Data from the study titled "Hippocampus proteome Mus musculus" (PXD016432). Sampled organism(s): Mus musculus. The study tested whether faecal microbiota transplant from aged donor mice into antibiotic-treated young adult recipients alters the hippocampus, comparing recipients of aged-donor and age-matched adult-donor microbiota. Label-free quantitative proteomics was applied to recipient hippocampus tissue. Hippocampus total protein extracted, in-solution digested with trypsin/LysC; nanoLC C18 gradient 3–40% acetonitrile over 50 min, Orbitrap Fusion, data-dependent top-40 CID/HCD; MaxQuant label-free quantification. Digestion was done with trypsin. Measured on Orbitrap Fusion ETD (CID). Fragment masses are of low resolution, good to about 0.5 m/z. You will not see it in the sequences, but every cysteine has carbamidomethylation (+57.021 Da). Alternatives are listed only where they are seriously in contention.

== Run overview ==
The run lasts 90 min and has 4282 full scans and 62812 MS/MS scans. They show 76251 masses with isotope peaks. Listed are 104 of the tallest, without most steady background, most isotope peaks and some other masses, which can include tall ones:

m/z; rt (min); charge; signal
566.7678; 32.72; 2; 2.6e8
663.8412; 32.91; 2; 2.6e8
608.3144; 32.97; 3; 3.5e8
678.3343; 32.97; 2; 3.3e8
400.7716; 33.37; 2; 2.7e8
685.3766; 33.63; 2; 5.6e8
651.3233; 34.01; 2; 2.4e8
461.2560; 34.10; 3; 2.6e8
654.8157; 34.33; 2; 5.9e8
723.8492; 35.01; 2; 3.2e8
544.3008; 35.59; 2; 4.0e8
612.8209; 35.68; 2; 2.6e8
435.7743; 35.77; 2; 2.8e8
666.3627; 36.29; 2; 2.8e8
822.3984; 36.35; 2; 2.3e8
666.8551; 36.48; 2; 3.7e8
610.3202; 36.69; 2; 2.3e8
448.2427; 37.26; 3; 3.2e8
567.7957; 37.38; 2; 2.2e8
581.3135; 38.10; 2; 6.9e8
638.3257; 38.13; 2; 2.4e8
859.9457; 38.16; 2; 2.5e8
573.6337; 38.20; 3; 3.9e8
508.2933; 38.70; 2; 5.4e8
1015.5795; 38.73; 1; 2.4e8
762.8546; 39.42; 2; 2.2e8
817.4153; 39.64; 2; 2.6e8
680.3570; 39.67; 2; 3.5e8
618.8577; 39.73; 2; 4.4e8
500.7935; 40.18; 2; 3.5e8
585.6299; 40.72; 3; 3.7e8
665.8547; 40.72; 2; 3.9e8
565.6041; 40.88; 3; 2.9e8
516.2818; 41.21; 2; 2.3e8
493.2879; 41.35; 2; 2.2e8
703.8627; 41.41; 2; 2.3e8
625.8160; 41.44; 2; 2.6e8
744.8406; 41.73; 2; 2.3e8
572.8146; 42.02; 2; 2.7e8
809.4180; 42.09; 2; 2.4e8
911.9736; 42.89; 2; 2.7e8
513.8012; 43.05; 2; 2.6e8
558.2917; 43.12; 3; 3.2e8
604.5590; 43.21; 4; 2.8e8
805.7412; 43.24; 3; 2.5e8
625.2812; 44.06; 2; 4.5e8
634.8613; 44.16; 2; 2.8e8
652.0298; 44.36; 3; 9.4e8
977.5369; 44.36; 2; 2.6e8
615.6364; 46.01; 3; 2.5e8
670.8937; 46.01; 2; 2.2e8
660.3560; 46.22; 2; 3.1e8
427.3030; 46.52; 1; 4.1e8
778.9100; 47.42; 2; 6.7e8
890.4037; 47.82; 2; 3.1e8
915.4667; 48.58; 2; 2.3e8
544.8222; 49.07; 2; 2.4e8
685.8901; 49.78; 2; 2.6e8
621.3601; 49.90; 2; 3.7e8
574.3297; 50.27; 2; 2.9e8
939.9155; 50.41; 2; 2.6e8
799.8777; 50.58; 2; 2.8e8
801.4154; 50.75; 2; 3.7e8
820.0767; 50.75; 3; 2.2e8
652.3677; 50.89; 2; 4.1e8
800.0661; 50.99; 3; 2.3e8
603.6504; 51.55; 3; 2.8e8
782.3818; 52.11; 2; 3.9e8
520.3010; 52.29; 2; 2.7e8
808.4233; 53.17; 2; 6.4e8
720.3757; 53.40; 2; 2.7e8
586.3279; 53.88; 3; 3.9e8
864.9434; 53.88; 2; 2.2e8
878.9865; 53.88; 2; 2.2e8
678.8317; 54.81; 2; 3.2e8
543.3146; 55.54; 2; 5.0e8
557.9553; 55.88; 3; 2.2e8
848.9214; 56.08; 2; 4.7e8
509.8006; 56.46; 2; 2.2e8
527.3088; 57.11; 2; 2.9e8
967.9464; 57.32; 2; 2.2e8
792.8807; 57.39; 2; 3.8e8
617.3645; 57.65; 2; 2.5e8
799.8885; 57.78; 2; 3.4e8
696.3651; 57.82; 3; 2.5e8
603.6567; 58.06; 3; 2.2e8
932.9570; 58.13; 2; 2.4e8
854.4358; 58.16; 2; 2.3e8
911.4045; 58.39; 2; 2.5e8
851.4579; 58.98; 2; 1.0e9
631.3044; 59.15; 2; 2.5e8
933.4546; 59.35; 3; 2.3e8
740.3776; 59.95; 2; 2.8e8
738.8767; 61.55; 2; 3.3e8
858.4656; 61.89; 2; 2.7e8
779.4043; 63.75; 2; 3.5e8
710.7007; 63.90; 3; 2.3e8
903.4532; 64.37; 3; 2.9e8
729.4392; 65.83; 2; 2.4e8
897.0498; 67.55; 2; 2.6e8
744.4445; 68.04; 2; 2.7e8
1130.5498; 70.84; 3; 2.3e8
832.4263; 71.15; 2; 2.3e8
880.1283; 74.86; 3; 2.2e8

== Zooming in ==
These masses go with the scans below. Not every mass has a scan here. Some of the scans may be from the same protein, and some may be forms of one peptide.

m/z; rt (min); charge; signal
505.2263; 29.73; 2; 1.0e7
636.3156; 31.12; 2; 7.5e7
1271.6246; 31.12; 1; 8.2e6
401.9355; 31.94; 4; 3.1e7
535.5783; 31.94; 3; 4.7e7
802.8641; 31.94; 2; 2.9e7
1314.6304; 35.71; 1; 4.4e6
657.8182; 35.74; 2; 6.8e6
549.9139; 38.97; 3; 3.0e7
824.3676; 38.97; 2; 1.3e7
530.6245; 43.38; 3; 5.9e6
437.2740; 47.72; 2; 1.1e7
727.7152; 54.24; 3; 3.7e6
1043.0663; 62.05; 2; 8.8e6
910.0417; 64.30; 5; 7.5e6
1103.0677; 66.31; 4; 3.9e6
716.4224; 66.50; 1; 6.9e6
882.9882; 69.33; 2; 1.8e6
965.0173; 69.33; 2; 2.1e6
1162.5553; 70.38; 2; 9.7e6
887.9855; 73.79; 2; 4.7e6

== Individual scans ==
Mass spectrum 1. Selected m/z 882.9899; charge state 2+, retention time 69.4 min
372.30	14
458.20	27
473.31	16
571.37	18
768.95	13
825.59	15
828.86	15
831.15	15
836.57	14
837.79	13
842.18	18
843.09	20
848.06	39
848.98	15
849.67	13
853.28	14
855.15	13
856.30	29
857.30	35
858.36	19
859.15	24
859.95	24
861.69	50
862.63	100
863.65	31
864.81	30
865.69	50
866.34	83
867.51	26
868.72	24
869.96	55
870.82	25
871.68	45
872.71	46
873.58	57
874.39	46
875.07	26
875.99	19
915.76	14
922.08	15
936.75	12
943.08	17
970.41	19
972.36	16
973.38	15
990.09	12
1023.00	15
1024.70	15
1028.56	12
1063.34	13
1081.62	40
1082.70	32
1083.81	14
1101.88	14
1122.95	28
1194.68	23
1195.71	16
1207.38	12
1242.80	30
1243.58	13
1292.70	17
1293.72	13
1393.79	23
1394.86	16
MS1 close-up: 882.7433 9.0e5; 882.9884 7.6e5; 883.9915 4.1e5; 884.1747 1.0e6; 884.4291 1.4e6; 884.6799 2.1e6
Labelled peaks: 372.30 [y3 +PQK], 473.31 [y4 +T], 836.57 [y7 +HIL], 1024.70 [y9 +ST], 1081.62 [y10 +G], 1194.68 [y11 +I], 458.20 [b3 +(+43.01)-WEV], 571.37 [b4 +L], 1292.70 [b11], 1393.79 [b12 +T], 873.58 [p-H2O^2+], 1082.70 [y10 M+1], 1195.71 [y11 M+1], 1293.72 [b11 M+1], 1394.86 [b12 M+1]
Match: (+43.01)-WEVLIGSTHILTPQK
Certainty: fair

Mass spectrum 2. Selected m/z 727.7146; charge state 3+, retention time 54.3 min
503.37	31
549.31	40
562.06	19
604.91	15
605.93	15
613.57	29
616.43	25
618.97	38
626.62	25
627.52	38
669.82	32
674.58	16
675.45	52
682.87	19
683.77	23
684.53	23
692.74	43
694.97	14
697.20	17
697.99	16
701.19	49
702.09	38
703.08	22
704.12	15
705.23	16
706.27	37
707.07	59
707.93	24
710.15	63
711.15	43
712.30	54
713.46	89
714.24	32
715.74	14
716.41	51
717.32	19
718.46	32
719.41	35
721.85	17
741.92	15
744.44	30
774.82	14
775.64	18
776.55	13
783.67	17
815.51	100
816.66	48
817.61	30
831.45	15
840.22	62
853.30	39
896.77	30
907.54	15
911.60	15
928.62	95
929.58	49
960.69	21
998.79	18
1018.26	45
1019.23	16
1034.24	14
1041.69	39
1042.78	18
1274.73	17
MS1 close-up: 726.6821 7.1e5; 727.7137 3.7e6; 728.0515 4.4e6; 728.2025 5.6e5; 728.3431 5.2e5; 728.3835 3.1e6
Labelled peaks: 503.37 [y4], 616.43 [y5 +L], 744.44 [y6 +Q], 815.51 [y7 +A], 928.62 [y8 +L], 1041.69 [y9 +L], 549.31 [b4], 712.30 [b5 +Y], 627.52 [b10^2+], 683.77 [b11^2+ +L], 719.41 [b12^2+ +A], 783.67 [b13^2+ +Q], 840.22 [b14^2+ +L], 896.77 [b15^2+ +I], 960.69 [b16^2+ +Q], 1018.26 [b17^2+ +D], 911.60 [y8-NH3], 604.91 [y11-H2O^2+], 721.85 [p-H2O^3+], 816.66 [y7 M+1], 929.58 [y8 M+1], 1042.78 [y9 M+1]
Match: (+43.01)-YRGEYKDNALLAQLIQDK
Certainty: good

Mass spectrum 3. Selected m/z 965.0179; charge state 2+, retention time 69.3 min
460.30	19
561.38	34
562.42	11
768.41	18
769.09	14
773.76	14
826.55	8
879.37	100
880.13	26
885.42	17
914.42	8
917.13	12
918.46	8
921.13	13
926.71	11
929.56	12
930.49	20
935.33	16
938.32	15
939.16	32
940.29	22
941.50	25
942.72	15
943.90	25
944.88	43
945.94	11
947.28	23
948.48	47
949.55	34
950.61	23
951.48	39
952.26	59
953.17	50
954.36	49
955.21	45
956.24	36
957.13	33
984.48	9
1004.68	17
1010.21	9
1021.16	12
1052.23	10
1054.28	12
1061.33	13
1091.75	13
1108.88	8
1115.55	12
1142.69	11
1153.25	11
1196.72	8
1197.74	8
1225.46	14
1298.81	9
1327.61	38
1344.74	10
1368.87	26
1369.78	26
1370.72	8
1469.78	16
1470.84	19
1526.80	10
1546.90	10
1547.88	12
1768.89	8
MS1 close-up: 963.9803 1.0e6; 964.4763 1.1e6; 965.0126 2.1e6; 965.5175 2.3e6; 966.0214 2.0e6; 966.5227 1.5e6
Labelled peaks: nothing assigned
Match: no confident match

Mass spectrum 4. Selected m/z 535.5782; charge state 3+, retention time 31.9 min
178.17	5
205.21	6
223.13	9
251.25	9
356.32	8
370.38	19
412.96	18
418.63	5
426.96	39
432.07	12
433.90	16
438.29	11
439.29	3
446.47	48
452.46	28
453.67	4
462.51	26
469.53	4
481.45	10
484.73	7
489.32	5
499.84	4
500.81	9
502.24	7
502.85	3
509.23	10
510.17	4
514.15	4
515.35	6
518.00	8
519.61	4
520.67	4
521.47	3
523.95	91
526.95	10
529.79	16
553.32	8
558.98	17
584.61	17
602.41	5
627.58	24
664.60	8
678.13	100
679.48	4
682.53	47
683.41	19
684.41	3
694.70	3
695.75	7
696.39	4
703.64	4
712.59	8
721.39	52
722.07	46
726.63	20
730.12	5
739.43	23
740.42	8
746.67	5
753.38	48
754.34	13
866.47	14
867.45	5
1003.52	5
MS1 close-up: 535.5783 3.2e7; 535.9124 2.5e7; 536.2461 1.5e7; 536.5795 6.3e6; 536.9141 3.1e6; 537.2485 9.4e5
Labelled peaks: 438.29 [y3 +CMK], 553.32 [y4 +D], 682.53 [y5 +E], 753.38 [y6 +A], 866.47 [y7 +L], 433.90 [y7^2+], 1003.52 [y8 +H], 502.24 [y8^2+], 558.98 [y9^2+ +L], 627.58 [y10^2+ +H], 678.13 [y11^2+ +T], 452.46 [y11^3+], 721.39 [y12^2+ +S], 481.45 [y12^3+], 251.25 [b2 +YS], 489.32 [b4 +TH], 602.41 [b5 +L], 739.43 [b6 +H], 370.38 [b6^2+], 426.96 [b7^2+ +L], 462.51 [b8^2+ +A], 526.95 [b9^2+ +E], 584.61 [b10^2+ +D], 664.60 [b11^2+ +C], 730.12 [b12^2+ +M], 223.13 [a2], 529.79 [p-H2O^3+], 439.29 [y3 M+1], 683.41 [y5 M+1], 740.42 [b6 M+1], 754.34 [y6 M+1], 867.45 [y7 M+1]
Match: YSTHLHLAEDCMK
Certainty: firm

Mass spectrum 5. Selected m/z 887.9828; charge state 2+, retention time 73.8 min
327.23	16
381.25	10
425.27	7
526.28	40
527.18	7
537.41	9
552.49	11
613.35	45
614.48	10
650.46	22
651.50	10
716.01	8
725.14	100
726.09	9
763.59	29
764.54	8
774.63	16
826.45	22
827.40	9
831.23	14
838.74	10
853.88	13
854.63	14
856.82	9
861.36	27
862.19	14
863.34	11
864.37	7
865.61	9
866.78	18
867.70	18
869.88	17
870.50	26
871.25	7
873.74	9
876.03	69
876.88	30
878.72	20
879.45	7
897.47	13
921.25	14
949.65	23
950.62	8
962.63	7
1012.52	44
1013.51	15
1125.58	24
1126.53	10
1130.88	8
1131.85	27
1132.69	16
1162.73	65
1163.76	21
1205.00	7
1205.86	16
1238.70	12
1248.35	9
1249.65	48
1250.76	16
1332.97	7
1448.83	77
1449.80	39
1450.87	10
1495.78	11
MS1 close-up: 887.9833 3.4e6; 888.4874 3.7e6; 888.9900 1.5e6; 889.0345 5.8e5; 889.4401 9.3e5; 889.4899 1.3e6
Labelled peaks: 425.27 [y3 +YDK], 526.28 [y4 +T], 613.35 [y5 +S], 826.45 [y7 +NV], 897.47 [y8 +A], 1012.52 [y9 +D], 1125.58 [y10 +L], 1238.70 [y11 +L], 1448.83 [y13 +PI], 725.14 [y13^2+], 774.63 [y14^2+ +V], 831.23 [y15^2+ +I], 327.23 [b3 +(+43.01)-AIV], 537.41 [b5 +PI], 650.46 [b6 +L], 763.59 [b7 +L], 949.65 [b9 +DA], 1162.73 [b11 +NV], 1249.65 [b12 +S], 879.45 [y8-H2O], 716.01 [y13-H2O^2+], 1332.97 [b13-H2O], 1495.78 [b14-H2O], 527.18 [y4 M+1], 614.48 [y5 M+1], 651.50 [b6 M+1], 764.54 [b7 M+1], 827.40 [y7 M+1], 950.62 [b9 M+1], 1013.51 [y9 M+1], 1126.53 [y10 M+1], 1163.76 [b11 M+1], 1250.76 [b12 M+1], 1449.80 [y13 M+1]
Match: (+43.01)-AIVPILLDANVSTYDK
Certainty: good

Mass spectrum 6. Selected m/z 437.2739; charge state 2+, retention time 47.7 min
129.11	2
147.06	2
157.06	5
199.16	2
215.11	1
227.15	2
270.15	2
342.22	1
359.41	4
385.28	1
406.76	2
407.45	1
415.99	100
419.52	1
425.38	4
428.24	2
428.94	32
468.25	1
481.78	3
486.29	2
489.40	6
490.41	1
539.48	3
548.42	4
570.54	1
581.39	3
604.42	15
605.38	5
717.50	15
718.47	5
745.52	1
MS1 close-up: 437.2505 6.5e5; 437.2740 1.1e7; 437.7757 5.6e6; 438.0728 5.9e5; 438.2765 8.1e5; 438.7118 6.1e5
Labelled peaks: 147.06 [y1 +K], 489.40 [y4 +TLK], 604.42 [y5 +D], 717.50 [y6 +L], 359.41 [y6^2+], 157.06 [b1 +(+43.01)-L], 486.29 [b4 +LDT], 581.39 [b5-H2O], 428.24 [p-H2O^2+], 490.41 [y4 M+1], 605.38 [y5 M+1], 718.47 [y6 M+1]
Match: (+43.01)-LLDTLKK
Certainty: good

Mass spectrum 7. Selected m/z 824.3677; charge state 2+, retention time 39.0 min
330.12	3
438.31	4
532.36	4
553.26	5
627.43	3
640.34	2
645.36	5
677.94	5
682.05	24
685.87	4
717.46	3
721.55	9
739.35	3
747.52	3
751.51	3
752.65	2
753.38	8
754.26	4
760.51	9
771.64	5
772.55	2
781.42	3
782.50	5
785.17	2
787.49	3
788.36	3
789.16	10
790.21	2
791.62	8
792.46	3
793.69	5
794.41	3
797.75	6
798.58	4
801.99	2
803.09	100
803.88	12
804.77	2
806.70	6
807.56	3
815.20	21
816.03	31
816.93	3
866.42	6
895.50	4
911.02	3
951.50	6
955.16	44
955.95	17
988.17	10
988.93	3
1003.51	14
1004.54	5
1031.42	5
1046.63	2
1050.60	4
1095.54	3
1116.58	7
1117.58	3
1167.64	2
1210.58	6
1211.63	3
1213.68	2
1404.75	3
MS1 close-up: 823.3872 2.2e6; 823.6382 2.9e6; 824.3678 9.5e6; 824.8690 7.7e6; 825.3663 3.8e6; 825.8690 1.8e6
Compared with scan 4, the neutral mass is about 43.01 Da heavier. The peaks in common include that scan's y3, y4, y6, y7, y8, y11^2+ and y12^2+. Moved by the same mass: scan 4's b4 to 532.36, b5 to 645.36, b6 to 782.50.
Labelled peaks: 438.31 [y3 +CMK], 553.26 [y4 +D], 753.38 [y6 +AE], 866.42 [y7 +L], 1003.51 [y8 +H], 1116.58 [y9 +L], 677.94 [y11^2+ +TH], 721.55 [y12^2+ +S], 532.36 [b4], 645.36 [b5 +L], 782.50 [b6 +H], 895.50 [b7 +L], 1095.54 [b9 +AE], 1210.58 [b10 +D], 815.20 [p-H2O^2+], 754.26 [y6 M+1], 1004.54 [y8 M+1], 1117.58 [y9 M+1], 1211.63 [b10 M+1]
Match: (+43.01)-YSTHLHLAEDCMK
Certainty: good

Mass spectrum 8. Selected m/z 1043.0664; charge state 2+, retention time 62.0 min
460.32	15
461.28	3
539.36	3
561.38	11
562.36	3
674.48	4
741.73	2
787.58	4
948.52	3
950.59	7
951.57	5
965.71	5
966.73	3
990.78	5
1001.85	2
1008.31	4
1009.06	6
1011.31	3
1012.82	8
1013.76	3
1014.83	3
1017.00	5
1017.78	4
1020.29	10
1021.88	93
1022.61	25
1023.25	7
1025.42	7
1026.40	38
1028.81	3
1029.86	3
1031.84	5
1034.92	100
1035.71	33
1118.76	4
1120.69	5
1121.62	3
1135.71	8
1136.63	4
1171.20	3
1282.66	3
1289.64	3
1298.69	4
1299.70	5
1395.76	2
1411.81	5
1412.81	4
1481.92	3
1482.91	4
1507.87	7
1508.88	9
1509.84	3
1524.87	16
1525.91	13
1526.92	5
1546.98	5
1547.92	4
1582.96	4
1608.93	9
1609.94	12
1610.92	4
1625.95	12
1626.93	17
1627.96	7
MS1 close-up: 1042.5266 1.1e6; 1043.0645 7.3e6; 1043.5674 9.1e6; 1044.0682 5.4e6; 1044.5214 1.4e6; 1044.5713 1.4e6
Labelled peaks: 460.32 [y4], 561.38 [y5 +T], 674.48 [y6 +I], 787.58 [y7 +L], 950.59 [y8 +Y], 1120.69 [y10 +AV], 1546.98 [y14], 539.36 [b4], 965.71 [b8], 1135.71 [b10 +AV], 1298.69 [b11 +Y], 1411.81 [b12 +L], 1524.87 [b13 +I], 1625.95 [b14 +T], 948.52 [b8-NH3], 1507.87 [b13-NH3], 1608.93 [b14-NH3], 461.28 [y4 M+1], 562.36 [y5 M+1], 951.57 [y8 M+1], 966.73 [b8 M+1], 1121.62 [y10 M+1], 1136.63 [b10 M+1], 1412.81 [b12 M+1], 1525.91 [b13 M+1], 1547.92 [y14 M+1]
Match: (+43.01)-REPLPSLEAVYLITPSEK
Certainty: speculative

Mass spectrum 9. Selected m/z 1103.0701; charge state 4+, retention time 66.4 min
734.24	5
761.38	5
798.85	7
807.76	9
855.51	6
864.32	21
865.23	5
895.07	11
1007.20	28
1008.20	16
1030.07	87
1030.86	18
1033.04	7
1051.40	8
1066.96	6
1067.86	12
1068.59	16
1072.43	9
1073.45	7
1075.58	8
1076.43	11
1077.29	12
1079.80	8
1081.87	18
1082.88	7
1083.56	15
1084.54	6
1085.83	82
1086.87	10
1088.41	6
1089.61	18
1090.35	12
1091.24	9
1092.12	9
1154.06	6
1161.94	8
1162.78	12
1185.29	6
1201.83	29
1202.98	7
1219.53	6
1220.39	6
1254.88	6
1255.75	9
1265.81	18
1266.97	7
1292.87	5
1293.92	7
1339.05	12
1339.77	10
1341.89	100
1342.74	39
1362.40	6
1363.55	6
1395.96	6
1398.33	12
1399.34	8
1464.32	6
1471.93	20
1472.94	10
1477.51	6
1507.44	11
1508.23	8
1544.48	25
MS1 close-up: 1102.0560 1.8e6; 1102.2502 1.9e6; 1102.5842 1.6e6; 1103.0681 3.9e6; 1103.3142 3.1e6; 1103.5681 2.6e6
Labelled peaks: 1341.89 [y23^2+], 895.07 [y23^3+], 1398.33 [y24^2+ +L], 1471.93 [y25^2+ +F], 1507.44 [y26^2+ +A], 1161.94 [y30^3+], 1395.96 [b13], 864.32 [b16^2+ +AFL], 1090.35 [b30^3+], 761.38 [y6-NH3], 1265.81 [b12-NH3], 1266.97 [b12-NH3 M+1]
Match: AAKVIKTLTEINIAFLPYESQVYSLDSADSFQSFYSPHK as its M+1 isotope
Certainty: fair

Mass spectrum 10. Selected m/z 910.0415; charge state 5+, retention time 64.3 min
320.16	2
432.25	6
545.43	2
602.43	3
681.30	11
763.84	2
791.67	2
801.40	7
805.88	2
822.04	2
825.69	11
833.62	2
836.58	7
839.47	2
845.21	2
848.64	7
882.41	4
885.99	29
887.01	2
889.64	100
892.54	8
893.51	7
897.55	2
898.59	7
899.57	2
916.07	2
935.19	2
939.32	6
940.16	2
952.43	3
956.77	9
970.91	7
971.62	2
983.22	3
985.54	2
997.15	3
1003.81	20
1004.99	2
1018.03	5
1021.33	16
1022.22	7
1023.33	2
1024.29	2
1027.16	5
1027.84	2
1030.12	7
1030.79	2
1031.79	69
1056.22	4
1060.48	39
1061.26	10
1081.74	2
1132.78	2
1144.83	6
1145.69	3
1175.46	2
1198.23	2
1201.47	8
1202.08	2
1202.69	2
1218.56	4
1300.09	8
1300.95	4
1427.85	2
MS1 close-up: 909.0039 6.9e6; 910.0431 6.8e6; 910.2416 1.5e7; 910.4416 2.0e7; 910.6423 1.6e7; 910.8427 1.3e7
Labelled peaks: nothing assigned
Match: unassigned

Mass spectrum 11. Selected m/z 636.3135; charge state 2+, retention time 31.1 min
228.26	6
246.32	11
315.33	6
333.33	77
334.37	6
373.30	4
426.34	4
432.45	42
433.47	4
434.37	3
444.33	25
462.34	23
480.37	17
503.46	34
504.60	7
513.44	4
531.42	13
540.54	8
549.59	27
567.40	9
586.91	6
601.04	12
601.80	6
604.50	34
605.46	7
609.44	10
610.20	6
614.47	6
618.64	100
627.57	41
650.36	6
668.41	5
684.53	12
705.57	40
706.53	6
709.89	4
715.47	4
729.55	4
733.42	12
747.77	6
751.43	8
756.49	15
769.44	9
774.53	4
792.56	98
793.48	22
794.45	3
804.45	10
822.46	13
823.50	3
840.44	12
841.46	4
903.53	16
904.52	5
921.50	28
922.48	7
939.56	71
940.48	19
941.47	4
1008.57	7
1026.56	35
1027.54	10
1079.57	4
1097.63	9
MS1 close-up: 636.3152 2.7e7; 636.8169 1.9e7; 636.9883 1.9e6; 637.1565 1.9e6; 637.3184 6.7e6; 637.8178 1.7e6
Labelled peaks: 333.33 [y3 +SAR], 432.45 [y4 +V], 503.46 [y5 +A], 604.50 [y6 +T], 705.57 [y7 +T], 792.56 [y8 +S], 1026.56 [y10 +SF], 549.59 [y11^2+ +A], 480.37 [b5], 567.40 [b6 +S], 668.41 [b7 +T], 769.44 [b8 +T], 840.44 [b9 +A], 774.53 [y8-H2O], 540.54 [y11-H2O^2+], 462.34 [b5-H2O], 650.36 [b7-H2O], 751.43 [b8-H2O], 822.46 [b9-H2O], 921.50 [b10-H2O], 246.32 [y2 or b3], 939.56 [y9 or b10], 1097.63 [b12 or y11], 627.57 [p-H2O^2+], 433.47 [y4 M+1], 504.60 [y5 M+1], 605.46 [y6 M+1], 706.53 [y7 M+1], 793.48 [y8 M+1], 841.46 [b9 M+1], 922.48 [b10-H2O M+1], 1027.54 [y10 M+1]
Match: SSASFSTTAVSAR
Certainty: firm

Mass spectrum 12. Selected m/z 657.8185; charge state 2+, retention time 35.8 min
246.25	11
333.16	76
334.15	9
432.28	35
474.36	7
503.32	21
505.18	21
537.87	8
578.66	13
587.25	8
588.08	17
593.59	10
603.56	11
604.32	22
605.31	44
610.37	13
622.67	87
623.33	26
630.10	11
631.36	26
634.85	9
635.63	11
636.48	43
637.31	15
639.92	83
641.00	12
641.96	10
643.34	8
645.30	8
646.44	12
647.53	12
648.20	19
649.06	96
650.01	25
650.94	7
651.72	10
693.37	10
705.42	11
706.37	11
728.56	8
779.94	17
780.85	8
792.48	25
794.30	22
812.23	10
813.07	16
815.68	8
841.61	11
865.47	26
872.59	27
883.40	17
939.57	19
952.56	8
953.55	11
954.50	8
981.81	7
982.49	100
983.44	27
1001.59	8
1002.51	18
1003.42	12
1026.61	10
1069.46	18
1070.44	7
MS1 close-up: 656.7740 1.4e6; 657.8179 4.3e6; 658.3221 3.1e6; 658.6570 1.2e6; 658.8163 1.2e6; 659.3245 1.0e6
Compared with scan 11, this peptide measures about 43.01 Da heavier. Shared peaks include scan 11's y3, y4, y5, y6, y7, y8 and y10. Shifted by that mass: that scan's b6 to 610.37, b8 to 812.23, b9 to 883.40.
Labelled peaks: 246.25 [y2 +AR], 333.16 [y3 +S], 432.28 [y4 +V], 503.32 [y5 +A], 604.32 [y6 +T], 705.42 [y7 +T], 792.48 [y8 +S], 939.57 [y9 +F], 1026.61 [y10 +S], 610.37 [b6], 812.23 [b8 +TT], 883.40 [b9 +A], 982.49 [b10 +V], 1069.46 [b11 +S], 505.18 [b5-H2O], 693.37 [b7-H2O], 794.30 [b8-H2O], 865.47 [b9-H2O], 649.06 [p-H2O^2+], 983.44 [b10 M+1], 1070.44 [b11 M+1]
Match: (+43.01)-SSASFSTTAVSAR
Certainty: good

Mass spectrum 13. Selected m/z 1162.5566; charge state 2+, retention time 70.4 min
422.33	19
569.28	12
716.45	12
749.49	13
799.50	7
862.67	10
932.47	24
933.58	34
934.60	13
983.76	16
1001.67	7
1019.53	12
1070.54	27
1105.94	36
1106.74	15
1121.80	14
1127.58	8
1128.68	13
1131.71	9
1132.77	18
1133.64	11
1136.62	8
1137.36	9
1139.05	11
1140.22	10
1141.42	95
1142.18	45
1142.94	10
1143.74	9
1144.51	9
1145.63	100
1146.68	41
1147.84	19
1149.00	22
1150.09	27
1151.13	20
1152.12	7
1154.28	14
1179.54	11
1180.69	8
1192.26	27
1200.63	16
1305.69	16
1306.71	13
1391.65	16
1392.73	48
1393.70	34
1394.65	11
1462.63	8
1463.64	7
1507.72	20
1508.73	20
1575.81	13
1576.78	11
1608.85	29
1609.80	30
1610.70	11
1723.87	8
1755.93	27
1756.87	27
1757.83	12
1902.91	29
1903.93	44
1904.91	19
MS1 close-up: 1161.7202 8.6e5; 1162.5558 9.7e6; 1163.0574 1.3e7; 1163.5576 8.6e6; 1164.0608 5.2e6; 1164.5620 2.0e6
Labelled peaks: 749.49 [y6], 862.67 [y7 +L], 933.58 [y8 +A], 1145.63 [y10 +PD], 1305.69 [y11 +C], 1392.73 [y12 +S], 1507.72 [y13 +D], 1608.85 [y14 +T], 1755.93 [y15 +F], 1902.91 [y16 +F], 1105.94 [y19^2+ +AHV], 422.33 [b4], 569.28 [b5 +F], 716.45 [b6 +F], 932.47 [b8 +TD], 1019.53 [b9 +S], 1179.54 [b10 +C], 1391.65 [b12 +PD], 1462.63 [b13 +A], 1575.81 [b14 +L], 1127.58 [y10-H2O], 1128.68 [y10-NH3], 799.50 [b7-H2O], 934.60 [y8 M+1], 1146.68 [y10 M+1], 1180.69 [b10 M+1], 1306.71 [y11 M+1], 1393.70 [y12 M+1], 1463.64 [b13 M+1], 1508.73 [y13 M+1], 1576.78 [b14 M+1], 1609.80 [y14 M+1], 1756.87 [y15 M+1]
Match: (+43.01)-AAHVFFTDSCPDALFNELVK
Certainty: fair

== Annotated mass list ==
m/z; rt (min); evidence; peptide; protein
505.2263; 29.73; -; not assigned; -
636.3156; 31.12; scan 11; SSASFSTTAVSAR; Stxbp1
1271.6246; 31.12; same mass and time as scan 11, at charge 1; SSASFSTTAVSAR; Stxbp1
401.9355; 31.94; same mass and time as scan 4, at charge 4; YSTHLHLAEDCMK; Stxbp1
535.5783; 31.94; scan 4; YSTHLHLAEDCMK; Stxbp1
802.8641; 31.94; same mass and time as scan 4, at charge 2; YSTHLHLAEDCMK; Stxbp1
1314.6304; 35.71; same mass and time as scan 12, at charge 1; (+43.01)-SSASFSTTAVSAR; Stxbp1
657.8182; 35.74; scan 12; (+43.01)-SSASFSTTAVSAR; Stxbp1
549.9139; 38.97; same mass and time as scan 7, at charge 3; (+43.01)-YSTHLHLAEDCMK; Stxbp1
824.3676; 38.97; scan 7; (+43.01)-YSTHLHLAEDCMK; Stxbp1
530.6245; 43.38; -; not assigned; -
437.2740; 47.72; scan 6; (+43.01)-LLDTLKK; Stxbp1
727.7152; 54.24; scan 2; (+43.01)-YRGEYKDNALLAQLIQDK; Stxbp1
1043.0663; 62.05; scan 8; (+43.01)-REPLPSLEAVYLITPSEK (only a guess); Stxbp1, if the peptide is right
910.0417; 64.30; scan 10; not assigned; -
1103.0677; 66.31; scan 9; AAKVIKTLTEINIAFLPYESQVYSLDSADSFQSFYSPHK as its M+1 isotope (uncertain); Stxbp1, if the peptide is right
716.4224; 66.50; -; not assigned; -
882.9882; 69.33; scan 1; (+43.01)-WEVLIGSTHILTPQK (uncertain); Stxbp1, if the peptide is right
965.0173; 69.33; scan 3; not assigned; -
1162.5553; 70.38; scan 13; (+43.01)-AAHVFFTDSCPDALFNELVK (uncertain); Stxbp1, if the peptide is right
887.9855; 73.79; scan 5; (+43.01)-AIVPILLDANVSTYDK; Stxbp1

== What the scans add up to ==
- Scans 2, 4, 5, 6, 7, 11 and 12: 5 peptides of Syntaxin-binding protein 1 (Stxbp1, O08599). These scans cover residues 191-208, 344-356, 389-404, 506-518 and 578-584 of its 594 residues. Scans 1, 8, 9 and 13 may belong here too.